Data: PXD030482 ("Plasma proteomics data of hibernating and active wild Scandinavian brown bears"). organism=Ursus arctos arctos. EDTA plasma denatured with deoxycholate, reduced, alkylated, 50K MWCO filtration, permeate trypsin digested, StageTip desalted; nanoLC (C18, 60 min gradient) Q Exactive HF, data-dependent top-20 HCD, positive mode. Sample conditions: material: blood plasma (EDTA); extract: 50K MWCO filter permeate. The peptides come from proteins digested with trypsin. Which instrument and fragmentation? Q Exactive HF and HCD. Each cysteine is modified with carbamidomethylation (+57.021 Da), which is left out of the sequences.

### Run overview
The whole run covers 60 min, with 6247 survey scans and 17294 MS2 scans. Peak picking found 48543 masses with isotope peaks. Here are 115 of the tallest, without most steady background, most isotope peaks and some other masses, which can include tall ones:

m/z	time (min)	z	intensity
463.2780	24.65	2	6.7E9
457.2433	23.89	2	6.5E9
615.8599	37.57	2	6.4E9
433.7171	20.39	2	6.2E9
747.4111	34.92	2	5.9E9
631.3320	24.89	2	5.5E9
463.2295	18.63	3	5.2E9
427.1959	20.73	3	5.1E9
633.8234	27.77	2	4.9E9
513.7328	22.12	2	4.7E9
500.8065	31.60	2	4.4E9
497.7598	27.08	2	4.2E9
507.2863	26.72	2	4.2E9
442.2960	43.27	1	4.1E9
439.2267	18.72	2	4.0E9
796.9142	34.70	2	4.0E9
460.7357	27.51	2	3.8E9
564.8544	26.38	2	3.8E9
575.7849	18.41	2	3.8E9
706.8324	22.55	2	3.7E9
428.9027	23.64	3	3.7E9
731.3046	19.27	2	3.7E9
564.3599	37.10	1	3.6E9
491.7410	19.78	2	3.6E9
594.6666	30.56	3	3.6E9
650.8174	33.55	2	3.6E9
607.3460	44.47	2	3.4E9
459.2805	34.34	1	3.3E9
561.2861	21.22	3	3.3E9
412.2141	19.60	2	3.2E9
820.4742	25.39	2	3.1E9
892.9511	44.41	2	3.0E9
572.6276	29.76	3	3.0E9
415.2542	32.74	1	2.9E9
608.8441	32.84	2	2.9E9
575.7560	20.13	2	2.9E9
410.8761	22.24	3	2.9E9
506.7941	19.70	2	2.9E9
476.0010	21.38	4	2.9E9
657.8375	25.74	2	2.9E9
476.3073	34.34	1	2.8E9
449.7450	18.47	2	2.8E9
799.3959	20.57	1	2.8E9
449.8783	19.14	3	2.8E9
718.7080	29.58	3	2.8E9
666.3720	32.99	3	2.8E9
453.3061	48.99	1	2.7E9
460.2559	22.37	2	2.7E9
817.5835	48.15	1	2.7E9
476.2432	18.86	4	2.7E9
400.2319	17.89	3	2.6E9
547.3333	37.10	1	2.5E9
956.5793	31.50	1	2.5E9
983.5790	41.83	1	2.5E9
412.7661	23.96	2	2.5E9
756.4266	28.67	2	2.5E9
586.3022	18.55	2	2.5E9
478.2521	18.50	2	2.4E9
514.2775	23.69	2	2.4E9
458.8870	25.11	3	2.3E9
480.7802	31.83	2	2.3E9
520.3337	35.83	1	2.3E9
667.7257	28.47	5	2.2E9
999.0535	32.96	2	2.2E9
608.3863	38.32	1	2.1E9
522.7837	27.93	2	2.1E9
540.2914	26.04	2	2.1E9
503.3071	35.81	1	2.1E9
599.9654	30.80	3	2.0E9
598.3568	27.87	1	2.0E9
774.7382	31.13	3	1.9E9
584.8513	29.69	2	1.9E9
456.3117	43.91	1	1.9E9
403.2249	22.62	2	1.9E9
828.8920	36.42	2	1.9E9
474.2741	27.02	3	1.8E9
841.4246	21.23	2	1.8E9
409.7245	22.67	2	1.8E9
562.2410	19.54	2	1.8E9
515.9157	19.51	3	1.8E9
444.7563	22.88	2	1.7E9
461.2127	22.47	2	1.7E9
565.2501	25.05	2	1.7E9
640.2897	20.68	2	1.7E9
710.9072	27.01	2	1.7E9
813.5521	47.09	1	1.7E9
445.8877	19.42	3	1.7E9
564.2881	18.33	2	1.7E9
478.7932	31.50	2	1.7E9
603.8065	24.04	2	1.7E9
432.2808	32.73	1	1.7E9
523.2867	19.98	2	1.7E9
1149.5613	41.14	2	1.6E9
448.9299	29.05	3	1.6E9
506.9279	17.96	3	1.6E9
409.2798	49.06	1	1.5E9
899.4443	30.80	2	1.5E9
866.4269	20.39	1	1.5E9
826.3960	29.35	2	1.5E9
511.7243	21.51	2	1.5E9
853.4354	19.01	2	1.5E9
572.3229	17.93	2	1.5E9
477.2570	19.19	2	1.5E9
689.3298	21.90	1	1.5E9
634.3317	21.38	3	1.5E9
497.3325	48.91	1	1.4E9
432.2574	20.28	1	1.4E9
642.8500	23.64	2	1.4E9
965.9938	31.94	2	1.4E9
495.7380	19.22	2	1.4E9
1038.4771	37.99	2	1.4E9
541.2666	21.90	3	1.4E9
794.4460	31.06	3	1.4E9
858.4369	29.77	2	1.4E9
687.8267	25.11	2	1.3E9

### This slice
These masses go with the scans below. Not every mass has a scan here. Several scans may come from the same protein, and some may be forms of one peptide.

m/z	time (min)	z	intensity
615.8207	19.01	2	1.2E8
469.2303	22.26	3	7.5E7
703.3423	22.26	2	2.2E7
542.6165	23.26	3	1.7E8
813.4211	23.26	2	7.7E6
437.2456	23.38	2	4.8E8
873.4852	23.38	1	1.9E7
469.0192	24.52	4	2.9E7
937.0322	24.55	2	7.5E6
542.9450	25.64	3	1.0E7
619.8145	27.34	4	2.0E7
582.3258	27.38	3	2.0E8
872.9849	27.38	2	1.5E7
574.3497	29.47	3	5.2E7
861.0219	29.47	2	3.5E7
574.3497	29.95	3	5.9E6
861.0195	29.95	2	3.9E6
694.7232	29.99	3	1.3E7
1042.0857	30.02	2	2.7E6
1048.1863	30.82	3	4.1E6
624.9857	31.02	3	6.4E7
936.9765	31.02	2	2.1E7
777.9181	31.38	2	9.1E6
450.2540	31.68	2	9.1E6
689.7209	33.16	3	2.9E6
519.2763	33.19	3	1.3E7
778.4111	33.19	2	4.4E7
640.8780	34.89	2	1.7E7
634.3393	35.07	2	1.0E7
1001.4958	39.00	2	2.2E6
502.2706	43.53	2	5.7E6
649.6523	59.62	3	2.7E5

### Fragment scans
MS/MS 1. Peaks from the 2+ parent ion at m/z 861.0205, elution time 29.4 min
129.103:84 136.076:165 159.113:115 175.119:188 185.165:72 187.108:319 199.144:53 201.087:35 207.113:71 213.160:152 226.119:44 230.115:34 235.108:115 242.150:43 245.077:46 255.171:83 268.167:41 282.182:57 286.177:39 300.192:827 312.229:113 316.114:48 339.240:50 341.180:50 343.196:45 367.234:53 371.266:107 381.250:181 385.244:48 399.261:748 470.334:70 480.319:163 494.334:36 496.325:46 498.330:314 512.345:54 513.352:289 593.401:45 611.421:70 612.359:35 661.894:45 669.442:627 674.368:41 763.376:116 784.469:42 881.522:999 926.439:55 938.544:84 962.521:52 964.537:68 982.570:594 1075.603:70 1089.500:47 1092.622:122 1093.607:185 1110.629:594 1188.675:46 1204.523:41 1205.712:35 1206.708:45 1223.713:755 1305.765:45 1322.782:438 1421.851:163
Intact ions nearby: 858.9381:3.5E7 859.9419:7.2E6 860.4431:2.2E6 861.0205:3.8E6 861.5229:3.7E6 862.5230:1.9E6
Interpreted peaks: 175.119 (y1), 513.352 (y4), 669.442 (y6), 784.469 (y7), 881.522 (y8), 982.570 (y9), 1110.629 (y10), 1223.713 (y11), 612.359 (y11^2), 1322.782 (y12), 661.894 (y12^2), 1421.851 (y13), 187.108 (b2), 300.192 (b3), 399.261 (b4), 498.330 (b5), 496.325 (y4-NH3), 1092.622 (y10-H2O), 1093.607 (y10-NH3), 1205.712 (y11-H2O), 282.182 (b3-H2O), 381.250 (b4-H2O), 480.319 (b5-H2O), 593.401 (b6-H2O), 159.113 (a2), 371.266 (a4), 470.334 (a5), 185.165 (int VI-CO), 199.144 (int VV), 213.160 (int VI), 230.115 (int QT), 242.150 (int LQ), 312.229 (int VIV), 339.240 (int PIK), 343.196 (int LQT), 367.234 (int GVPI), 1206.708 (y11-H2O 13C)
Candidate sequences: {"SVIVVLQTPDGVPIKR": 0.99}

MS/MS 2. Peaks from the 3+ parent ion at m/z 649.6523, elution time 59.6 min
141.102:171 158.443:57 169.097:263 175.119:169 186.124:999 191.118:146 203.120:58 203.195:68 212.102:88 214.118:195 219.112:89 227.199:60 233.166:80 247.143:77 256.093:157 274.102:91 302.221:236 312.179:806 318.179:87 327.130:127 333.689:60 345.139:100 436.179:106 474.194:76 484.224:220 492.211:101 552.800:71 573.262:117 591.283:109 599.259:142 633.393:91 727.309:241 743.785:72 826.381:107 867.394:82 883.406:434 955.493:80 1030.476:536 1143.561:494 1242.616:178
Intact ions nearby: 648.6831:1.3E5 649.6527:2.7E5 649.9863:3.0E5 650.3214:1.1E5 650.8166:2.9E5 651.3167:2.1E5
Interpreted peaks: 175.119 (y1), 312.179 (y2), 484.224 (y4), 599.259 (y5), 727.309 (y6), 826.381 (y7), 883.406 (y8), 1030.476 (y9), 1143.561 (y10), 1242.616 (y11), 214.118 (b2), 186.124 (a2), 191.118 (int AF-CO), 219.112 (int AF), 247.143 (int FV), 256.093 (int DGT-H2O), 274.102 (int DGT), 318.179 (int AFV), 345.139 (int DGTA)
Candidate sequences: {"NVDGTAFVIFGVQDGDHR": 0.99}

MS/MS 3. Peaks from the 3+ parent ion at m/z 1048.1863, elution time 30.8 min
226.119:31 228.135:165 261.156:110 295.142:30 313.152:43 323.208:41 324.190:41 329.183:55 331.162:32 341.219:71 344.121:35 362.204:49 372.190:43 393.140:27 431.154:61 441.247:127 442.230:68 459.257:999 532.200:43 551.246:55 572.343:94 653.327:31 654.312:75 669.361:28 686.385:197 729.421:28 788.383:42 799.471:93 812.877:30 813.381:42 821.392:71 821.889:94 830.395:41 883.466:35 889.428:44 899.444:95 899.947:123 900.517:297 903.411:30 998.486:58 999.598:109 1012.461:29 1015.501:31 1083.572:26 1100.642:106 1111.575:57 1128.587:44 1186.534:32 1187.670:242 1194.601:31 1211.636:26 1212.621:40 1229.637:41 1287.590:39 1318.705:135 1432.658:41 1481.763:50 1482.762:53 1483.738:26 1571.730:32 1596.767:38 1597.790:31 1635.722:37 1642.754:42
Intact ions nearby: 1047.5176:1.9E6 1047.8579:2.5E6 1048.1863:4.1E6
Interpreted peaks: 261.156 (y2), 362.204 (y3), 459.257 (y4), 572.343 (y5), 686.385 (y6), 799.471 (y7), 900.517 (y8), 999.598 (y9), 1100.642 (y10), 1187.670 (y11), 1318.705 (y12), 1481.763 (y13), 228.135 (b2), 341.219 (b3), 1015.501 (b9), 1128.587 (b10), 1229.637 (b11), 830.395 (b15^2), 441.247 (y4-H2O), 442.230 (y4-NH3), 669.361 (y6-NH3), 323.208 (b3-H2O), 324.190 (b3-NH3), 653.327 (b6-H2O), 654.312 (b6-NH3), 883.466 (b8-NH3), 998.486 (b9-NH3), 1111.575 (b10-NH3), 1211.636 (b11-H2O), 1212.621 (b11-NH3), 1642.754 (b15-NH3), 821.392 (b15-H2O^2), 821.889 (b15-NH3^2), 903.411 (b16-NH3^2), 1012.461 (b18-NH3^2), 295.142 (int PTN-H2O), 313.152 (int PTN), 329.183 (int TIN), 344.121 (int NND), 372.190 (int NEK), 393.140 (int NDY), 431.154 (int SNND), 1482.762 (y13 13C)
Candidate sequences: {"QVLSNEKTDLTSNNDYMSTVTINIPTNK picked at isotope +2": 0.95}

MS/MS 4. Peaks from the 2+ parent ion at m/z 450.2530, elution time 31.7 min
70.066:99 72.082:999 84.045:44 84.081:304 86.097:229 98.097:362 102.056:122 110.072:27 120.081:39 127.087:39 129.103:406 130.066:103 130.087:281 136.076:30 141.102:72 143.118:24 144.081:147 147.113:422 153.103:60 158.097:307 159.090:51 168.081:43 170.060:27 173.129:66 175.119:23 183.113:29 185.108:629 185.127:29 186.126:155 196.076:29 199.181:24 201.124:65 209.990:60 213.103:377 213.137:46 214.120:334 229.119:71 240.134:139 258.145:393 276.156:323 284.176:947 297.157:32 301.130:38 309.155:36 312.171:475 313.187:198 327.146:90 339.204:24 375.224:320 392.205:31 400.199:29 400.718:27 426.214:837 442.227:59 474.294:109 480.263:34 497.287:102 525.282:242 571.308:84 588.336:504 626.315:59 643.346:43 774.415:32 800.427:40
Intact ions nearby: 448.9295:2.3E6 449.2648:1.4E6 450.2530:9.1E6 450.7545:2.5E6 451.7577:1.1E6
Interpreted peaks: 147.113 (y1), 276.156 (y2), 375.224 (y3), 474.294 (y4), 588.336 (y5), 774.415 (y6), 312.171 (b2), 426.214 (b3), 525.282 (b4), 129.103 (y1-H2O), 130.087 (y1-NH3), 258.145 (y2-H2O), 571.308 (y5-NH3), 98.097 (a1), 284.176 (a2), 497.287 (a4), 186.126 (int NV-CO), 201.124 (int VE-CO), 214.120 (int NV), 229.119 (int VE), 301.130 (int WN), 313.187 (int NVV), 400.199 (int WNV), 442.227 (int NVVE), 72.082 (imm(V)), 84.045 (imm(E-H2O)), 84.081 (imm(K-NH3)), 102.056 (imm(E)), 159.090 (imm(W))
Candidate sequences: {"[Delta:H(2)C(2)]-VWNVVEK": 0.85}

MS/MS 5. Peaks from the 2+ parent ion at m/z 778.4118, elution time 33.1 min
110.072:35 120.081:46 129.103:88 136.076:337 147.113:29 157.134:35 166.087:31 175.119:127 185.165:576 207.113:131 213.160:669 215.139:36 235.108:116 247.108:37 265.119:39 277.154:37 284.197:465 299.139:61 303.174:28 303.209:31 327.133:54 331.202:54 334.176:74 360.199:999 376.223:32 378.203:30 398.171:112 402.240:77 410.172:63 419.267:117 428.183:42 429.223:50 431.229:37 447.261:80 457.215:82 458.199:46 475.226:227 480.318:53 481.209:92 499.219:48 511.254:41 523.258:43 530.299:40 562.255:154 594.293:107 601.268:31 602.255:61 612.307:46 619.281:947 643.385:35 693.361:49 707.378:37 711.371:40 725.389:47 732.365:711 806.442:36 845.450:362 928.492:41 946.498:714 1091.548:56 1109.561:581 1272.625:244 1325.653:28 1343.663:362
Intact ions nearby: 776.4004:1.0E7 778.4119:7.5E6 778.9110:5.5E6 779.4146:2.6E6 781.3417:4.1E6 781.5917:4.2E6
Interpreted peaks: 175.119 (y1), 303.174 (y2), 360.199 (y3), 475.226 (y4), 562.255 (y5), 619.281 (y6), 732.365 (y7), 845.450 (y8), 946.498 (y9), 1109.561 (y10), 1272.625 (y11), 1343.663 (y12), 213.160 (b2), 284.197 (b3), 447.261 (b4), 711.371 (b6), 457.215 (y4-H2O), 458.199 (y4-NH3), 601.268 (y6-H2O), 602.255 (y6-NH3), 928.492 (y9-H2O), 1091.548 (y10-H2O), 1325.653 (y12-H2O), 693.361 (b6-H2O), 806.442 (b7-H2O), 185.165 (a2), 419.267 (a4), 207.113 (int AY-CO), 215.139 (int TL), 235.108 (int AY), 247.108 (int YT-H2O), 265.119 (int YT), 299.139 (int YY-CO), 327.133 (int YY), 334.176 (int VAY), 378.203 (int YTL), 398.171 (int AYY), 410.172 (int YYT-H2O), 428.183 (int YYT), 499.219 (int AYYT), 136.076 (imm(Y))
Candidate sequences: {"LVAYYTLIGSN[Deamidated]GQR": 0.99}

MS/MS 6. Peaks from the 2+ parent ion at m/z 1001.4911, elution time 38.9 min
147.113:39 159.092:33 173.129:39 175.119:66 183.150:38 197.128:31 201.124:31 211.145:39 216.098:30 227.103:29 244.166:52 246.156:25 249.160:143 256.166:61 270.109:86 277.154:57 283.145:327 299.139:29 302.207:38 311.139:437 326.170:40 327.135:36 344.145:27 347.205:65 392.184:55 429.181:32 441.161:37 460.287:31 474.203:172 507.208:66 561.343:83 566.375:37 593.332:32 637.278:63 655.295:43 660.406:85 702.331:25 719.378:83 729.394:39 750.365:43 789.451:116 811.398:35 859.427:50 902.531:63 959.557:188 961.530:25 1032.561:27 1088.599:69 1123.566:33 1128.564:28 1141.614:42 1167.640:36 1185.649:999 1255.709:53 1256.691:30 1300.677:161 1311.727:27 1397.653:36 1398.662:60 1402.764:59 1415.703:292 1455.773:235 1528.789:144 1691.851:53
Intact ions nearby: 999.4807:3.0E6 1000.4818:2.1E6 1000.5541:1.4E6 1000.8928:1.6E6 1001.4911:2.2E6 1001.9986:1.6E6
Interpreted peaks: 175.119 (y1), 246.156 (y2), 347.205 (y3), 460.287 (y4), 660.406 (y6), 789.451 (y7), 902.531 (y8), 959.557 (y9), 1088.599 (y10), 1185.649 (y11), 593.332 (y11^2), 1300.677 (y12), 1415.703 (y13), 1528.789 (y14), 1691.851 (y15), 311.139 (b2), 474.203 (b3), 1167.640 (y11-H2O), 283.145 (a2), 173.129 (int VT-CO), 201.124 (int VT), 227.103 (int PE), 249.160 (int YI-CO), 277.154 (int YI), 299.139 (int YY-CO), 327.135 (int YY), 344.145 (int IDD), 392.184 (int YID), 507.208 (int YIDD)
Candidate sequences: {"FYYIDDPEGLEVTITAR": 0.99}

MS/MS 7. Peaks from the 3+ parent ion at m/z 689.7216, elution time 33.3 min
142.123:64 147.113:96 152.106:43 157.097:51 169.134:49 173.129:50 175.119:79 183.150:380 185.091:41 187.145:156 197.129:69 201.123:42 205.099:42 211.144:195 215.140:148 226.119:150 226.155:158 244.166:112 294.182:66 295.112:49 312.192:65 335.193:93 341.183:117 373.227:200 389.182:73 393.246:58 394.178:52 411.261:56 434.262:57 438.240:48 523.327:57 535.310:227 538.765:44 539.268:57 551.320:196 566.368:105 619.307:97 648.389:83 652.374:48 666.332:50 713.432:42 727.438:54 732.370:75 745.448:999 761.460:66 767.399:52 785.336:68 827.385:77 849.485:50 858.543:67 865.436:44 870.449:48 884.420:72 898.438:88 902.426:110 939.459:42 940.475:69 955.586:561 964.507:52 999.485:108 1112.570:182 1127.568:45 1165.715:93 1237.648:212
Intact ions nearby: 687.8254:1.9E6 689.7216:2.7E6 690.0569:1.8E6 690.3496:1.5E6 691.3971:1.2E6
Interpreted peaks: 147.113 (y1), 335.193 (y3), 434.262 (y4), 535.310 (y5), 648.389 (y6), 745.448 (y7), 373.227 (y7^2), 955.586 (y9), 1165.715 (y11), 215.140 (b2), 902.426 (b8), 999.485 (b9), 1112.570 (b10), 727.438 (y7-H2O), 197.129 (b2-H2O), 884.420 (b8-H2O), 187.145 (a2), 173.129 (int TV-CO), 183.150 (int PL-CO), 201.123 (int TV), 211.144 (int PL), 226.155 (int PK), 294.182 (int PIT-H2O), 312.192 (int PIT), 341.183 (int PKD), 411.261 (int PITV), 551.320 (int PKDPL)
Candidate sequences: {"LTMN[Deamidated]TPKDPLPLPITVSTK": 0.95}

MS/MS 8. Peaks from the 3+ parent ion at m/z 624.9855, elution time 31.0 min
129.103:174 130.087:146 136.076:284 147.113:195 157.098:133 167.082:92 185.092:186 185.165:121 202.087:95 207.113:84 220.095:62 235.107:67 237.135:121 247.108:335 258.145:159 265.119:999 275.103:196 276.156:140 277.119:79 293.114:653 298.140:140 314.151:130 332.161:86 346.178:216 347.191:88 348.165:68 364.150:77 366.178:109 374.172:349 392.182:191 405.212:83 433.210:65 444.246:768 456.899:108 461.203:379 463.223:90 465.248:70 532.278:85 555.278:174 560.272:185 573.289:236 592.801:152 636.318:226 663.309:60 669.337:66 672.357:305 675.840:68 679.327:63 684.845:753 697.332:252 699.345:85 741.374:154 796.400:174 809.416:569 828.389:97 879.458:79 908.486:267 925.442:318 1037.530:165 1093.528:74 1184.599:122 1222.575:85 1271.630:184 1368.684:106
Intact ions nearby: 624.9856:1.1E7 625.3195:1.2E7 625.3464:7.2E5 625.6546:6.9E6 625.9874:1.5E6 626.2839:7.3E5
Interpreted peaks: 147.113 (y1), 276.156 (y2), 347.191 (y3), 444.246 (y4), 573.289 (y5), 672.357 (y6), 809.416 (y7), 405.212 (y7^2), 908.486 (y8), 1037.530 (y9), 1184.599 (y10), 592.801 (y10^2), 1271.630 (y11), 636.318 (y11^2), 1368.684 (y12), 684.845 (y12^2), 293.114 (b2), 392.182 (b3), 129.103 (y1-H2O), 130.087 (y1-NH3), 258.145 (y2-H2O), 555.278 (y5-H2O), 675.840 (y12-H2O^2), 275.103 (b2-H2O), 374.172 (b3-H2O), 265.119 (a2), 157.098 (int PS-CO), 167.082 (int PS-H2O), 185.092 (int PS), 207.113 (int SF-CO), 235.107 (int SF), 237.135 (int VH), 277.119 (int FE), 298.140 (int EPA), 314.151 (int PSF-H2O), 332.161 (int PSF), 348.165 (int EVH-H2O), 364.150 (int SFE), 366.178 (int EVH), 461.203 (int PSFE), 463.223 (int SFEV), 465.248 (int EVHV), 560.272 (int PSFEV), 697.332 (int PSFEVH), 136.076 (imm(Y))
Candidate sequences: {"EYVLPSFEVHVEPAEK": 0.99}

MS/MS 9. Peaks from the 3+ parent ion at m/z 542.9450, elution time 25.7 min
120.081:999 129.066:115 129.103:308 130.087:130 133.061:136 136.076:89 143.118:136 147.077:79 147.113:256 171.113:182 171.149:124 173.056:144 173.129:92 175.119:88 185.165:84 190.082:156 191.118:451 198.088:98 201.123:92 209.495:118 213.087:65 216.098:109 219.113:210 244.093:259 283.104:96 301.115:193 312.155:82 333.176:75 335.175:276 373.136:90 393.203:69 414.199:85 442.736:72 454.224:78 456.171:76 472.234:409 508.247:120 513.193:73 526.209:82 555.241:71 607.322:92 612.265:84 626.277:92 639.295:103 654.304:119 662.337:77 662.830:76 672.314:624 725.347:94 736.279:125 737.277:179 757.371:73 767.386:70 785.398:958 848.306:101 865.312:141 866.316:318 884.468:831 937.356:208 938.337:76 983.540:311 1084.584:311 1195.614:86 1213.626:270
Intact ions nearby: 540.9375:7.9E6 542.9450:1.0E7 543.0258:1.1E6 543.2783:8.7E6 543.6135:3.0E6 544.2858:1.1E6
Interpreted peaks: 147.113 (y1), 335.175 (y3), 472.234 (y4), 672.314 (y6), 785.398 (y7), 393.203 (y7^2), 884.468 (y8), 442.736 (y8^2), 983.540 (y9), 1084.584 (y10), 1213.626 (y11), 607.322 (y11^2), 757.371 (y14^2), 171.113 (b2), 414.199 (b4), 129.103 (y1-H2O), 130.087 (y1-NH3), 454.224 (y4-H2O), 654.304 (y6-H2O), 767.386 (y7-H2O), 1195.614 (y11-H2O), 662.337 (y12-H2O^2), 662.830 (y12-NH3^2), 626.277 (b6-H2O), 725.347 (b7-H2O), 143.118 (a2), 173.056 (int GN[Deamidated]), 173.129 (int TV-CO), 201.123 (int TV), 216.098 (int N[Deamidated]Q-CO), 244.093 (int N[Deamidated]Q), 301.115 (int GN[Deamidated]Q), 373.136 (int N[Deamidated]QE)
Candidate sequences: {"LGN[Deamidated]QETVVLEAHGMK": 0.85, "LGNQ[Deamidated]ETVVLEAHGMK": 0.10}
The site of the modification is ambiguous.

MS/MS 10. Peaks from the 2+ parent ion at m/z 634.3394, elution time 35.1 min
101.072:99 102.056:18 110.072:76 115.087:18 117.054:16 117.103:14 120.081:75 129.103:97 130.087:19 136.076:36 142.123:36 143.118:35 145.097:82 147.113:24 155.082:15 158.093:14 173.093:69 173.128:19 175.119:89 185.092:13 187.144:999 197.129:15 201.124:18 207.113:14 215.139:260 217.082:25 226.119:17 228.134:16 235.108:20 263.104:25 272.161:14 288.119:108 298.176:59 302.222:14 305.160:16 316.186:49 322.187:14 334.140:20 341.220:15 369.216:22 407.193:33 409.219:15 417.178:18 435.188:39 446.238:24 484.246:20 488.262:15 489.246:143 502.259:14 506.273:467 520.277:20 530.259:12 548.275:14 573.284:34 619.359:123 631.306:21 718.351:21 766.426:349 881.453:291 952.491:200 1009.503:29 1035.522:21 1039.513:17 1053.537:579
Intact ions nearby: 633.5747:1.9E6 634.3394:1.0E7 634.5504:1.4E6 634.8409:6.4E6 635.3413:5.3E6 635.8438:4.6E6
Interpreted peaks: 175.119 (y1), 322.187 (y2), 409.219 (y3), 506.273 (y4), 619.359 (y5), 766.426 (y6), 881.453 (y7), 952.491 (y8), 1053.537 (y9), 215.139 (b2), 316.186 (b3), 158.093 (y1-NH3), 305.160 (y2-NH3), 488.262 (y4-H2O), 489.246 (y4-NH3), 1035.522 (y9-H2O), 197.129 (b2-H2O), 298.176 (b3-H2O), 369.216 (b4-H2O), 484.246 (b5-H2O), 631.306 (b6-H2O), 187.144 (a2), 145.097 (int TA-CO), 155.082 (int TA-H2O), 173.093 (int TA), 185.092 (int PS), 207.113 (int SF-CO), 235.108 (int SF), 263.104 (int DF), 288.119 (int TAD), 334.140 (int ADF), 435.188 (int TADF), 120.081 (imm(F))
Candidate sequences: {"TITADFIPSFR": 0.99}

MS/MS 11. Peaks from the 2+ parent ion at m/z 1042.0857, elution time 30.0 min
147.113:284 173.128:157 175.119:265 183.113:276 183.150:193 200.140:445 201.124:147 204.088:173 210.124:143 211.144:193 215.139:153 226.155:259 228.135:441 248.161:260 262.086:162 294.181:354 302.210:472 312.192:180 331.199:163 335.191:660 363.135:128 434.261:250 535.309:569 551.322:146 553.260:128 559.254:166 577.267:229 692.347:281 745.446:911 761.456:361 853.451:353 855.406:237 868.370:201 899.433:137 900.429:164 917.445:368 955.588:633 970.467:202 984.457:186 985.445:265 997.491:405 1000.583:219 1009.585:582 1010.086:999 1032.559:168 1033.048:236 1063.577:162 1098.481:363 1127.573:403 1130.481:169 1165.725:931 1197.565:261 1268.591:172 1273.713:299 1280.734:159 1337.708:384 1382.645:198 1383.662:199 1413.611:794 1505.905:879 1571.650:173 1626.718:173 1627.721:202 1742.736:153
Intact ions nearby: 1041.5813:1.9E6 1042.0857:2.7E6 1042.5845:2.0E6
Interpreted peaks: 147.113 (y1), 248.161 (y2), 335.191 (y3), 434.261 (y4), 535.309 (y5), 745.446 (y7), 955.588 (y9), 1165.725 (y11), 1280.734 (y12), 1505.905 (y14), 215.139 (b2), 577.267 (b5), 917.445 (b8), 1127.573 (b10), 1337.708 (b12), 559.254 (b5-H2O), 899.433 (b8-H2O), 900.429 (b8-NH3), 1063.577 (b10-CH4SO), 1273.713 (b12-CH4SO), 1009.585 (precursor-CH4SO^2), 1032.559 (precursor-H2O^2), 1033.048 (precursor-NH3^2), 294.181 (int PIT-H2O), 312.192 (int PIT), 363.135 (int TM[Oxidation]N), 551.322 (int PKDPL), 1010.086 (precursor-CH4SO^2 13C)
Candidate sequences: {"LTM[Oxidation]NTPKDPLPLPITVSTK picked at isotope +1": 0.99}

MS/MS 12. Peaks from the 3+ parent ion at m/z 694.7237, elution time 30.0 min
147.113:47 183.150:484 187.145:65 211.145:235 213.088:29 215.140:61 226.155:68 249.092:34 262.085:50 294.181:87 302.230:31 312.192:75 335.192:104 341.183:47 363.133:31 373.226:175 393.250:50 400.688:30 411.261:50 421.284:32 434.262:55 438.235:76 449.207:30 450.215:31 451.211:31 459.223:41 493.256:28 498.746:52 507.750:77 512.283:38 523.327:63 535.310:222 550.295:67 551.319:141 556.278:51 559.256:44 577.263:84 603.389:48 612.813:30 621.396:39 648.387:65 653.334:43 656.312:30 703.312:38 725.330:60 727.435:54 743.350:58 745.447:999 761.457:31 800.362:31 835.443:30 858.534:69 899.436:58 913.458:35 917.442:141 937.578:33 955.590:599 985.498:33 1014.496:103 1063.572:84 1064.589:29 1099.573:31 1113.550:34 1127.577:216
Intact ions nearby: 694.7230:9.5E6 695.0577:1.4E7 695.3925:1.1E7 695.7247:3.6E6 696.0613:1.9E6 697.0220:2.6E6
Against scan 7, this peptide measures about 15.01 Da heavier. Recurring here: scan 7's y1, y3, y4, y5, y6, y7, y7^2 and y9. Moved by the same mass: that scan's b8 to 917.442, b9 to 1014.496, b10 to 1127.577.
Interpreted peaks: 147.113 (y1), 335.192 (y3), 434.262 (y4), 535.310 (y5), 648.387 (y6), 745.447 (y7), 373.226 (y7^2), 858.534 (y8), 955.590 (y9), 215.140 (b2), 577.263 (b5), 917.442 (b8), 459.223 (b8^2), 1014.496 (b9), 507.750 (b9^2), 1127.577 (b10), 612.813 (b11^2), 727.435 (y7-H2O), 937.578 (y9-H2O), 559.256 (b5-H2O), 656.312 (b6-H2O), 899.436 (b8-H2O), 450.215 (b8-H2O^2), 498.746 (b9-H2O^2), 187.145 (a2), 183.150 (int PL-CO), 211.145 (int PL), 213.088 (int DP), 226.155 (int PK), 249.092 (int TM[Oxidation]), 262.085 (int M[Oxidation]N), 294.181 (int PIT-H2O), 312.192 (int PIT), 341.183 (int PKD), 363.133 (int TM[Oxidation]N), 411.261 (int PITV), 421.284 (int PLPL), 438.235 (int PKDP), 551.319 (int PKDPL), 621.396 (int PLPITV)
Candidate sequences: {"LTM[Oxidation]NTPKDPLPLPITVSTK": 0.99}

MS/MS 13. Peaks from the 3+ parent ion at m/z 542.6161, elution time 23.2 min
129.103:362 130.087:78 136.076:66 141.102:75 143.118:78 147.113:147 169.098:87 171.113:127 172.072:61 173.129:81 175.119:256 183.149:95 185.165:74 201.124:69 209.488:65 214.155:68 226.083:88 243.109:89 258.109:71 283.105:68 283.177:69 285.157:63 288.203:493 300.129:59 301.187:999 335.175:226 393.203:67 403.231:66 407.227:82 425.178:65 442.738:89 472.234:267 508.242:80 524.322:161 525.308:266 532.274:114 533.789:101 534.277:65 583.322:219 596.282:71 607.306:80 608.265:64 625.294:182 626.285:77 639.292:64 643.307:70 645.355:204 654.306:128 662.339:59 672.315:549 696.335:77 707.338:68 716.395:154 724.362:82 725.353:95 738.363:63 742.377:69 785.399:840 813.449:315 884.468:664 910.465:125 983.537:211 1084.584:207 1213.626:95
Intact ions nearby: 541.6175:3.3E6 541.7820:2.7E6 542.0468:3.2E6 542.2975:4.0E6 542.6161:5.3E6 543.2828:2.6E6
Compared with scan 9, this peptide measures about 0.99 Da lighter. Recurring here: that scan's y6, y7, y7^2, y8, y8^2, y9, y10 and y11.
Interpreted peaks: 147.113 (y1), 335.175 (y3), 472.234 (y4), 672.315 (y6), 785.399 (y7), 393.203 (y7^2), 884.468 (y8), 442.738 (y8^2), 983.537 (y9), 1084.584 (y10), 1213.626 (y11), 171.113 (b2), 285.157 (b3), 643.307 (b6), 742.377 (b7), 129.103 (y1-H2O), 130.087 (y1-NH3), 654.306 (y6-H2O), 533.789 (y10-H2O^2), 534.277 (y10-NH3^2), 662.339 (y12-H2O^2), 625.294 (b6-H2O), 626.285 (b6-NH3), 724.362 (b7-H2O), 725.353 (b7-NH3), 143.118 (a2), 172.072 (int GN), 173.129 (int TV-CO), 201.124 (int TV), 243.109 (int NQ), 258.109 (int QE), 300.129 (int GNQ)
Candidate sequences: {"LGNQETVVLEAHGMK": 0.99}

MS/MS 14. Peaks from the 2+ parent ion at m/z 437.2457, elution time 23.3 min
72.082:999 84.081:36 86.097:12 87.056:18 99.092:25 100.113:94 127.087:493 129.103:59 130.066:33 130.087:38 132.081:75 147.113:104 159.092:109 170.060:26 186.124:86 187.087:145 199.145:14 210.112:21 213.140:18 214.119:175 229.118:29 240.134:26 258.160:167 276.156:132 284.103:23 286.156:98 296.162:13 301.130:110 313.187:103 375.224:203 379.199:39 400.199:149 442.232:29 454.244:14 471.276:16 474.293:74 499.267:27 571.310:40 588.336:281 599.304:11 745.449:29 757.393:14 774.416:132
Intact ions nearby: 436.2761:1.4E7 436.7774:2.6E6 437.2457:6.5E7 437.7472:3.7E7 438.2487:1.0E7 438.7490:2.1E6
Compared with scan 4, this peptide measures about 26.01 Da lighter. Shared peaks include scan 4's y1, y2, y3, y4, y5 and y6. Moved by the same mass: that scan's b2 to 286.156, b3 to 400.199, b4 to 499.267.
Interpreted peaks: 147.113 (y1), 276.156 (y2), 375.224 (y3), 474.293 (y4), 588.336 (y5), 774.416 (y6), 286.156 (b2), 400.199 (b3), 499.267 (b4), 129.103 (y1-H2O), 130.087 (y1-NH3), 571.310 (y5-NH3), 757.393 (y6-NH3), 379.199 (y6-NH3^2), 258.160 (a2), 471.276 (a4), 186.124 (int NV-CO), 199.145 (int VV), 214.119 (int NV), 229.118 (int VE), 301.130 (int WN), 313.187 (int NVV), 442.232 (int NVVE), 72.082 (imm(V)), 84.081 (imm(K-NH3)), 87.056 (imm(N)), 159.092 (imm(W))
Candidate sequences: {"VWNVVEK": 0.99}

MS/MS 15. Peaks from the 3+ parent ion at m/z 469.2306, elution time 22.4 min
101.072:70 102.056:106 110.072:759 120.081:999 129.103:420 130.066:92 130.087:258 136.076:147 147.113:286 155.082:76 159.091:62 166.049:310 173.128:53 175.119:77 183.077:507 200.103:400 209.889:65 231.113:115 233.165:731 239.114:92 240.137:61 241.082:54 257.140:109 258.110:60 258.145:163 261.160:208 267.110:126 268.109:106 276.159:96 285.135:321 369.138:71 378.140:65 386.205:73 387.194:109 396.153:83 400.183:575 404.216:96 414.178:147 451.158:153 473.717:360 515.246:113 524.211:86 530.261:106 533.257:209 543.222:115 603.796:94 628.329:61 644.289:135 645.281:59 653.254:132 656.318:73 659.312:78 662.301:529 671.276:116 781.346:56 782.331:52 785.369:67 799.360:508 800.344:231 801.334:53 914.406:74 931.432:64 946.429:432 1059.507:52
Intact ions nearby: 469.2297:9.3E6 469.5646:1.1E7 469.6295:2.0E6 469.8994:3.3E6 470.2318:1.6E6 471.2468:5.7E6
Interpreted peaks: 147.113 (y1), 276.159 (y2), 404.216 (y3), 533.257 (y4), 662.301 (y5), 799.360 (y6), 400.183 (y6^2), 946.429 (y7), 473.717 (y7^2), 1059.507 (y8), 530.261 (y8^2), 603.796 (y9^2), 200.103 (b2), 129.103 (y1-H2O), 130.087 (y1-NH3), 258.145 (y2-H2O), 386.205 (y3-H2O), 515.246 (y4-H2O), 644.289 (y5-H2O), 781.346 (y6-H2O), 782.331 (y6-NH3), 659.312 (y10-NH3^2), 183.077 (b2-NH3), 233.165 (int FI-CO), 239.114 (int HE-CO), 257.140 (int FH-CO), 258.110 (int EQ), 261.160 (int FI), 267.110 (int HE), 285.135 (int FH), 378.140 (int HEE-H2O), 396.153 (int HEE), 414.178 (int FHE), 524.211 (int HEEQ), 543.222 (int FHEE), 101.072 (imm(Q)), 102.056 (imm(E)), 110.072 (imm(H)), 120.081 (imm(F))
Candidate sequences: {"AQFIFHEEQEK": 0.99}

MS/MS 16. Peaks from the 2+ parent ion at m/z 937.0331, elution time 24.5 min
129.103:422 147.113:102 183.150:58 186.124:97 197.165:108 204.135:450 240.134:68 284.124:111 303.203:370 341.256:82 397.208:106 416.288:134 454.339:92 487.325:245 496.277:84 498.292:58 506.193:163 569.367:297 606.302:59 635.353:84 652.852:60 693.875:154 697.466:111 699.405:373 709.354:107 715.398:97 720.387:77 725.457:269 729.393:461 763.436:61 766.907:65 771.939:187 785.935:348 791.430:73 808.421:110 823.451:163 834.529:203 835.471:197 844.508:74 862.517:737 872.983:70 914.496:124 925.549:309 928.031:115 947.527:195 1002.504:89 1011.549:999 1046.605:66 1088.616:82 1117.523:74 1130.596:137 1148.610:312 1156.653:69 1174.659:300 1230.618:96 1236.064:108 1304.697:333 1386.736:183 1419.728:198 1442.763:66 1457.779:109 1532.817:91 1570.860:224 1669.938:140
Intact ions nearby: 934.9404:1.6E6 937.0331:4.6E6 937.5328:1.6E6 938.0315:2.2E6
Interpreted peaks: 147.113 (y1), 204.135 (y2), 303.203 (y3), 416.288 (y4), 487.325 (y5), 699.405 (y7), 914.496 (y9), 1011.549 (y10), 1148.610 (y11), 1304.697 (y13), 652.852 (y13^2), 1419.728 (y14), 1532.817 (y15), 766.907 (y15^2), 823.451 (y16^2), 872.983 (y17^2), 341.256 (b3), 454.339 (b4), 569.367 (b5), 725.457 (b7), 862.517 (b8), 1046.605 (b10), 1174.659 (b11), 1386.736 (b13), 693.875 (b13^2), 1457.779 (b14), 729.393 (b14^2), 1570.860 (b15), 785.935 (b15^2), 1669.938 (b16), 835.471 (b16^2), 129.103 (y1-H2O), 186.124 (y2-H2O), 1130.596 (y11-H2O), 844.508 (b8-H2O), 1156.653 (b11-H2O), 720.387 (b14-H2O^2), 697.466 (a7), 928.031 (precursor-H2O^2), 284.124 (int PDA), 397.208 (int PDAL), 496.277 (int PDALV)
Candidate sequences: {"KVLLDGVHPSQPDALVGK": 0.99}

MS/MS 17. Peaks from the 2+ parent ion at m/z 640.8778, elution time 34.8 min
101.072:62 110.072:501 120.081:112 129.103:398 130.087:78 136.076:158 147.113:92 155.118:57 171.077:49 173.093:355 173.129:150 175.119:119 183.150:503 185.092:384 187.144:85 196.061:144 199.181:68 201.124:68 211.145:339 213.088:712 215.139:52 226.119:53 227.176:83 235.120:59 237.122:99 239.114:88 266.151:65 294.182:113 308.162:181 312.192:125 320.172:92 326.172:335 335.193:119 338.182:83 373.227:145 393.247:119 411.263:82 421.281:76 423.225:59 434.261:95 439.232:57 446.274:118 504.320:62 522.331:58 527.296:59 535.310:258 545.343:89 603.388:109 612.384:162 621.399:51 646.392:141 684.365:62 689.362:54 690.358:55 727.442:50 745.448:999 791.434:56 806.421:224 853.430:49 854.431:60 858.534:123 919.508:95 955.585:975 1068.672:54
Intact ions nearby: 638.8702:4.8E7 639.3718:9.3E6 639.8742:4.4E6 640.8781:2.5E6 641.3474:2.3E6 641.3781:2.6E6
Compared with scan 7, this peptide measures about 786.40 Da lighter. The peaks in common include scan 7's y1, y3, y4, y5, y7, y7^2 and y9. Shifted by that mass: that scan's b9 to 213.088 (b2 here), b10 to 326.172 (b3 here).
Interpreted peaks: 147.113 (y1), 335.193 (y3), 434.261 (y4), 535.310 (y5), 745.448 (y7), 373.227 (y7^2), 858.534 (y8), 955.585 (y9), 1068.672 (y10), 213.088 (b2), 326.172 (b3), 423.225 (b4), 129.103 (y1-H2O), 130.087 (y1-NH3), 727.442 (y7-H2O), 308.162 (b3-H2O), 185.092 (a2), 183.150 (int PL-CO), 187.144 (int IT-CO), 211.145 (int PL), 215.139 (int IT), 294.182 (int PIT-H2O), 312.192 (int PIT), 411.263 (int PITV), 421.281 (int PLPL), 522.331 (int PLPIT), 621.399 (int PLPITV)
Candidate sequences: {"DPLPLPITVSTK": 0.99}
Another precursor seems to contribute: SLHTLFGDKLCTVASLR/3 at m/z 640.01, with 175.119 (y1), 201.124 (b2), 338.182 (b3), 439.232 (b4), 446.274 (y4), 545.343 (y5), 646.392 (y6), 806.421 (y7), 919.508 (y8)

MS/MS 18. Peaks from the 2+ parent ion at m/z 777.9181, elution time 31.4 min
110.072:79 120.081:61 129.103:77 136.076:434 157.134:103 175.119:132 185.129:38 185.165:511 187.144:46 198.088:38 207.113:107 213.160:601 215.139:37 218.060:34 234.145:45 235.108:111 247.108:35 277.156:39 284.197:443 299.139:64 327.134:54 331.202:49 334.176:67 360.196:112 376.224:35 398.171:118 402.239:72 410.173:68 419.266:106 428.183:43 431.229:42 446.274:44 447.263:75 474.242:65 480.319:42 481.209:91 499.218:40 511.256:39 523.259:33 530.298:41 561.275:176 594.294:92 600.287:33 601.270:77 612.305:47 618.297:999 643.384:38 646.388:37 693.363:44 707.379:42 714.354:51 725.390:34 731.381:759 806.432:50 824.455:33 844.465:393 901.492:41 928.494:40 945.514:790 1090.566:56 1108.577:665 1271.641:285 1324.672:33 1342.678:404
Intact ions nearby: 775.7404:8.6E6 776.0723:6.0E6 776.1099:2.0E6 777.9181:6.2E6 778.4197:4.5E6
Relative to scan 5, the neutral mass is about 0.99 Da lighter. The peaks in common include scan 5's b2, b3, b4, y1 and y3. Moved by the same mass: that scan's y4 to 474.242, y5 to 561.275, y6 to 618.297, y7 to 731.381, y8 to 844.465.
Interpreted peaks: 175.119 (y1), 360.196 (y3), 474.242 (y4), 561.275 (y5), 618.297 (y6), 731.381 (y7), 844.465 (y8), 945.514 (y9), 1108.577 (y10), 1271.641 (y11), 1342.678 (y12), 213.160 (b2), 284.197 (b3), 447.263 (b4), 824.455 (b7), 600.287 (y6-H2O), 601.270 (y6-NH3), 714.354 (y7-NH3), 928.494 (y9-NH3), 1090.566 (y10-H2O), 1324.672 (y12-H2O), 693.363 (b6-H2O), 185.165 (a2), 419.266 (a4), 187.144 (int TL-CO), 207.113 (int AY-CO), 215.139 (int TL), 235.108 (int AY), 299.139 (int YY-CO), 327.134 (int YY), 334.176 (int VAY), 398.171 (int AYY), 410.173 (int YYT-H2O), 428.183 (int YYT), 499.218 (int AYYT), 136.076 (imm(Y))
Candidate sequences: {"LVAYYTLIGSNGQR": 0.99}

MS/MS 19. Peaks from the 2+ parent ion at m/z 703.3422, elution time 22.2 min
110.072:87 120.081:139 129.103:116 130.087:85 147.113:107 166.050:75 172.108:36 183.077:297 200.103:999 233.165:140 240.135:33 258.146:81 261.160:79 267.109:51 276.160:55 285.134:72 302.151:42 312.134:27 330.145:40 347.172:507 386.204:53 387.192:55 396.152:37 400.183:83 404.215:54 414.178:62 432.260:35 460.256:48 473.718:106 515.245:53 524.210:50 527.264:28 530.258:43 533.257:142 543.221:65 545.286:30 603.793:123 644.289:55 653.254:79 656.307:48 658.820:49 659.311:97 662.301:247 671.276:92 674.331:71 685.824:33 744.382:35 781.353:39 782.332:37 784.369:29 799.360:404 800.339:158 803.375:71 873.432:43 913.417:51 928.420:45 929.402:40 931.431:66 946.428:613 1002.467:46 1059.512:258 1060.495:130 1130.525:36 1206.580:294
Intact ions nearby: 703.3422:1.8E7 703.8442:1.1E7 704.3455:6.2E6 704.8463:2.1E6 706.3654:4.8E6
The same neutral mass as scan 15, in a different charge state and at about the same time. Recurring here: that scan's y5, y6, y6^2, y7, y7^2, y8, y8^2 and y9^2.
Interpreted peaks: 147.113 (y1), 404.215 (y3), 533.257 (y4), 662.301 (y5), 799.360 (y6), 400.183 (y6^2), 946.428 (y7), 473.718 (y7^2), 1059.512 (y8), 530.258 (y8^2), 1206.580 (y9), 603.793 (y9^2), 200.103 (b2), 347.172 (b3), 460.256 (b4), 744.382 (b6), 873.432 (b7), 1002.467 (b8), 1130.525 (b9), 129.103 (y1-H2O), 130.087 (y1-NH3), 258.146 (y2-H2O), 386.204 (y3-H2O), 387.192 (y3-NH3), 515.245 (y4-H2O), 644.289 (y5-H2O), 781.353 (y6-H2O), 782.332 (y6-NH3), 928.420 (y7-H2O), 929.402 (y7-NH3), 658.820 (y10-H2O^2), 659.311 (y10-NH3^2), 183.077 (b2-NH3), 330.145 (b3-NH3), 172.108 (a2), 432.260 (a4), 233.165 (int FI-CO), 261.160 (int FI), 267.109 (int HE), 285.134 (int FH), 396.152 (int HEE), 414.178 (int FHE), 524.210 (int HEEQ), 527.264 (int IFHE), 543.221 (int FHEE), 545.286 (int FIFH), 110.072 (imm(H)), 120.081 (imm(F))
Candidate sequences: {"AQFIFHEEQEK": 0.99}

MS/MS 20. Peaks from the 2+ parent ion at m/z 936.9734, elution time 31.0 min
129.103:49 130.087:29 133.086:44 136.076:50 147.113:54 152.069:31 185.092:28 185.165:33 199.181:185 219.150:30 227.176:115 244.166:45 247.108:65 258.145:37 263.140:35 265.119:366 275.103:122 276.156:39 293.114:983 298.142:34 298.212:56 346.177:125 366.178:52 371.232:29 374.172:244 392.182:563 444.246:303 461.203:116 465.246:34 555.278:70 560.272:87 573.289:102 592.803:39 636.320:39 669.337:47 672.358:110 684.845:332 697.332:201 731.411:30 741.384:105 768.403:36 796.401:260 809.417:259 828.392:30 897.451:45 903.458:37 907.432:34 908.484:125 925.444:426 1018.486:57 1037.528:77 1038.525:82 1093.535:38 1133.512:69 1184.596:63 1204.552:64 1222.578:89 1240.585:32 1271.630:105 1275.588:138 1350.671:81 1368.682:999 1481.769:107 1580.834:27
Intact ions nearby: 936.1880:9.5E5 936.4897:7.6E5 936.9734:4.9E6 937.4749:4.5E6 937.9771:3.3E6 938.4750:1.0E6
Same neutral mass as scan 8, at another charge and at about the same time. Recurring here: that scan's y8, y9, y10, y10^2, y11, y11^2, y12 and y12^2.
Interpreted peaks: 147.113 (y1), 276.156 (y2), 444.246 (y4), 573.289 (y5), 672.358 (y6), 809.417 (y7), 908.484 (y8), 1037.528 (y9), 1184.596 (y10), 592.803 (y10^2), 1271.630 (y11), 636.320 (y11^2), 1368.682 (y12), 684.845 (y12^2), 1481.769 (y13), 741.384 (y13^2), 1580.834 (y14), 293.114 (b2), 392.182 (b3), 129.103 (y1-H2O), 130.087 (y1-NH3), 258.145 (y2-H2O), 555.278 (y5-H2O), 1350.671 (y12-H2O), 275.103 (b2-H2O), 374.172 (b3-H2O), 265.119 (a2), 185.092 (int PS), 263.140 (int YV), 298.142 (int EPA), 366.178 (int EVH), 461.203 (int PSFE), 465.246 (int EVHV), 560.272 (int PSFEV), 697.332 (int PSFEVH), 136.076 (imm(Y)), 1038.525 (y9 13C)
Candidate sequences: {"EYVLPSFEVHVEPAEK": 0.99}

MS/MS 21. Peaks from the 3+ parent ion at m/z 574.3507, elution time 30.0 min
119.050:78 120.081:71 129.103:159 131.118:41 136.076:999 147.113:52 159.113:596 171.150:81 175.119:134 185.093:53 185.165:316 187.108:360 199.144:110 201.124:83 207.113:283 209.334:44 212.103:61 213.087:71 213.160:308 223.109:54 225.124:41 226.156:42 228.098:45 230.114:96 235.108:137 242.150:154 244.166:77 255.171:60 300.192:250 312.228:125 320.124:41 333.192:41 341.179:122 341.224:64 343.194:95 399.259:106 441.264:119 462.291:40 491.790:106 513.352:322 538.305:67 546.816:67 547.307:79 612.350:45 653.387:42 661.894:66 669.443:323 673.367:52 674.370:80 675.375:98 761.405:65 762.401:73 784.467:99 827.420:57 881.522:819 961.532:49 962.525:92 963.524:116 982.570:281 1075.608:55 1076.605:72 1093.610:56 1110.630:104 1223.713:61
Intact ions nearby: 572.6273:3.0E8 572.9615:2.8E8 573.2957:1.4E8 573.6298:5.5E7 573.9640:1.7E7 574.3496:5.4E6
Same neutral mass as scan 1, at another charge. The peaks in common include scan 1's y4, y6, y7, y8, y9, y10, y11 and y12^2.
Interpreted peaks: 175.119 (y1), 513.352 (y4), 669.443 (y6), 784.467 (y7), 881.522 (y8), 441.264 (y8^2), 982.570 (y9), 491.790 (y9^2), 1110.630 (y10), 1223.713 (y11), 661.894 (y12^2), 187.108 (b2), 300.192 (b3), 399.259 (b4), 1093.610 (y10-NH3), 546.816 (y10-H2O^2), 547.307 (y10-NH3^2), 653.387 (y12-NH3^2), 159.113 (a2), 171.150 (int VV-CO), 185.093 (int PD-CO), 185.165 (int VI-CO), 199.144 (int VV), 212.103 (int QT-H2O), 213.087 (int PD), 213.160 (int VI), 230.114 (int QT), 242.150 (int LQ), 312.228 (int VIV)
Candidate sequences: {"SVIVVLQTPDGVPIKR": 0.99}

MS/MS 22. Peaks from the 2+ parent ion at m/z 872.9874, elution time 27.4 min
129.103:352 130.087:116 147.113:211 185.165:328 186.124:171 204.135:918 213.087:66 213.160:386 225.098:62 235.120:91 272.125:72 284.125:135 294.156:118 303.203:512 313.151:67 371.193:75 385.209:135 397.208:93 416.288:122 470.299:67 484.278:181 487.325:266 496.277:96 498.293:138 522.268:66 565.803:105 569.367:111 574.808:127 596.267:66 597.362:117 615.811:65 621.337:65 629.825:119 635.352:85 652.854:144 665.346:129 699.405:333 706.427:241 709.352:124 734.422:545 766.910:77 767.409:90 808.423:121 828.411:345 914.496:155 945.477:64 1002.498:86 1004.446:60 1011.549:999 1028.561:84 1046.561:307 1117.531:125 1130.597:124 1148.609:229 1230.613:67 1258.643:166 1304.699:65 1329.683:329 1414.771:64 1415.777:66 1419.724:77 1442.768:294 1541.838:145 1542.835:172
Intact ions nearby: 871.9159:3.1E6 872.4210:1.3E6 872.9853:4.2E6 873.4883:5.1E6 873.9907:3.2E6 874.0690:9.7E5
Relative to scan 16, the neutral mass is about 128.09 Da lighter. Recurring here: scan 16's y7, y9, y10, y11, y13, y13^2, y14 and y15^2. Moved by the same mass: that scan's b3 to 213.160 (b2 here), b7 to 597.362 (b6 here), b8 to 734.422 (b7 here), b11 to 1046.561 (b10 here), b13 to 1258.643 (b12 here).
Interpreted peaks: 147.113 (y1), 204.135 (y2), 303.203 (y3), 416.288 (y4), 487.325 (y5), 699.405 (y7), 914.496 (y9), 1011.549 (y10), 1148.609 (y11), 574.808 (y11^2), 1304.699 (y13), 652.854 (y13^2), 1419.724 (y14), 766.910 (y15^2), 213.160 (b2), 498.293 (b5), 597.362 (b6), 734.422 (b7), 1046.561 (b10), 1258.643 (b12), 629.825 (b12^2), 1329.683 (b13), 665.346 (b13^2), 1442.768 (b14), 1541.838 (b15), 129.103 (y1-H2O), 130.087 (y1-NH3), 186.124 (y2-H2O), 470.299 (y5-NH3), 1130.597 (y11-H2O), 565.803 (y11-H2O^2), 1028.561 (b10-H2O), 185.165 (a2), 569.367 (a6), 706.427 (a7), 1414.771 (a14), 213.087 (int PD), 235.120 (int HP), 272.125 (int DGV), 284.125 (int PDA), 294.156 (int GVH), 313.151 (int PSQ), 385.209 (int LDGV), 397.208 (int PDAL), 496.277 (int PDALV), 596.267 (int PSQPDA), 767.409 (y15^2 13C), 1415.777 (a14 13C), 1542.835 (b15 13C)
Candidate sequences: {"VLLDGVHPSQPDALVGK": 0.99}

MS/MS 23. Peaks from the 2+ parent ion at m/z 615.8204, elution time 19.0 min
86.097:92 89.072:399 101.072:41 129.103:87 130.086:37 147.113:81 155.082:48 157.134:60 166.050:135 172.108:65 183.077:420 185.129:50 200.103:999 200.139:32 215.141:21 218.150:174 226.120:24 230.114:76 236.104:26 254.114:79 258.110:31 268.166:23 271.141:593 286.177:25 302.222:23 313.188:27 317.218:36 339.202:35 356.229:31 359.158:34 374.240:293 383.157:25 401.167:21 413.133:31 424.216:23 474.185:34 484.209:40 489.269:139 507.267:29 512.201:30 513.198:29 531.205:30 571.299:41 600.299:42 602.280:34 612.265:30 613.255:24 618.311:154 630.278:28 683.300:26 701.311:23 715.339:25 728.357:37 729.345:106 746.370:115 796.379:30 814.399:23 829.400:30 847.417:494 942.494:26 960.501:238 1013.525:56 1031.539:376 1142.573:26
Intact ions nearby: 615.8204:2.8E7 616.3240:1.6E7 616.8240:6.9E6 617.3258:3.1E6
Interpreted peaks: 147.113 (y1), 218.150 (y2), 317.218 (y3), 374.240 (y4), 489.269 (y5), 618.311 (y6), 746.370 (y7), 847.417 (y8), 424.216 (y8^2), 960.501 (y9), 1031.539 (y10), 200.103 (b2), 271.141 (b3), 129.103 (y1-H2O), 130.086 (y1-NH3), 200.139 (y2-H2O), 356.229 (y4-H2O), 600.299 (y6-H2O), 728.357 (y7-H2O), 729.345 (y7-NH3), 829.400 (y8-H2O), 942.494 (y9-H2O), 1013.525 (y10-H2O), 507.267 (y10-H2O^2), 1142.573 (y11-NH3), 571.299 (y11-H2O^2), 183.077 (b2-NH3), 254.114 (b3-NH3), 172.108 (a2), 157.134 (int AL-CO), 185.129 (int AL), 215.141 (int LT), 230.114 (int TQ), 258.110 (int QE), 268.166 (int ALT-H2O), 286.177 (int ALT), 313.188 (int QAL), 359.158 (int TQE), 401.167 (int EDGV), 474.185 (int TQED), 86.097 (imm(L/I)), 101.072 (imm(Q))
Candidate sequences: {"AQALTQEDGVAK": 0.99}

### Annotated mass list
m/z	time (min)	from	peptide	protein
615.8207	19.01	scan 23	AQALTQEDGVAK	Complement C3 (A0A8M1FPW0)
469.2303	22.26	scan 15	AQFIFHEEQEK	Complement C3 (A0A8M1FPW0)
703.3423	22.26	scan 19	AQFIFHEEQEK	Complement C3 (A0A8M1FPW0)
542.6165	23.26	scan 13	LGNQETVVLEAHGMK	Complement C3 (A0A8M1FPW0)
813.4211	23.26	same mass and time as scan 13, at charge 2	LGNQETVVLEAHGMK	Complement C3 (A0A8M1FPW0)
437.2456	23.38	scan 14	VWNVVEK	Complement C3 (A0A8M1FPW0)
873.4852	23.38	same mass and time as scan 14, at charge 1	VWNVVEK	Complement C3 (A0A8M1FPW0)
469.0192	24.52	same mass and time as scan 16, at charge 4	KVLLDGVHPSQPDALVGK	Complement C3 (A0A8M1FPW0)
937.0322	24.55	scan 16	KVLLDGVHPSQPDALVGK	Complement C3 (A0A8M1FPW0)
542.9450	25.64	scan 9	LGN[Deamidated]QETVVLEAHGMK (site uncertain)	Complement C3 (A0A8M1FPW0)
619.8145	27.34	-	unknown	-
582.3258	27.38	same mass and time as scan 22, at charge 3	VLLDGVHPSQPDALVGK	Complement C3 (A0A8M1FPW0)
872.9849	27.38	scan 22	VLLDGVHPSQPDALVGK	Complement C3 (A0A8M1FPW0)
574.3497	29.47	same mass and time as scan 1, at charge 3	SVIVVLQTPDGVPIKR	Complement C3 (A0A8M1FPW0)
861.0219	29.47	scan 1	SVIVVLQTPDGVPIKR	Complement C3 (A0A8M1FPW0)
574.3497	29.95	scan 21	SVIVVLQTPDGVPIKR	Complement C3 (A0A8M1FPW0)
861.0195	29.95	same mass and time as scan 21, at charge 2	SVIVVLQTPDGVPIKR	Complement C3 (A0A8M1FPW0)
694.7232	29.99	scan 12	LTM[Oxidation]NTPKDPLPLPITVSTK	Complement C3 (A0A8M1FPW0)
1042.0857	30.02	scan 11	LTM[Oxidation]NTPKDPLPLPITVSTK picked at isotope +1	Complement C3 (A0A8M1FPW0)
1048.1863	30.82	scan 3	QVLSNEKTDLTSNNDYMSTVTINIPTNK picked at isotope +2	Complement C3 (A0A8M1FPW0)
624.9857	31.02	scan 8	EYVLPSFEVHVEPAEK	Complement C3 (A0A8M1FPW0)
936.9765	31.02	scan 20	EYVLPSFEVHVEPAEK	Complement C3 (A0A8M1FPW0)
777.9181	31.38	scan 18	LVAYYTLIGSNGQR	Complement C3 (A0A8M1FPW0)
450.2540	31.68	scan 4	[Delta:H(2)C(2)]-VWNVVEK	Complement C3 (A0A8M1FPW0)
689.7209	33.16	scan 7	LTMN[Deamidated]TPKDPLPLPITVSTK	Complement C3 (A0A8M1FPW0)
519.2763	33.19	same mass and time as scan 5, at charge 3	LVAYYTLIGSN[Deamidated]GQR	Complement C3 (A0A8M1FPW0)
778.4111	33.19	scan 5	LVAYYTLIGSN[Deamidated]GQR	Complement C3 (A0A8M1FPW0)
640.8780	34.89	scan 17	DPLPLPITVSTK	Complement C3 (A0A8M1FPW0)
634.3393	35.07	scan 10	TITADFIPSFR	Complement C3 (A0A8M1FPW0)
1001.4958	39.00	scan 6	FYYIDDPEGLEVTITAR	Complement C3 (A0A8M1FPW0)
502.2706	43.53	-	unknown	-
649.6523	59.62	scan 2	NVDGTAFVIFGVQDGDHR	Complement C3 (A0A8M1FPW0)

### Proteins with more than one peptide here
- Scans 1, 2, 3, 4, 5, 6, 7, 8, 9, 10, 11, 12, 13, 14, 15, 16, 17, 18, 19, 20, 21, 22 and 23: 15 peptides of Complement C3 (C3, A0A8M1FPW0, Ursus maritimus). These scans cover residues 37-51, 68-95, 162-177, 226-258, 264-281, 305-322, 396-426, 519-543, 615-621 and 710-720 of its 1663 residues.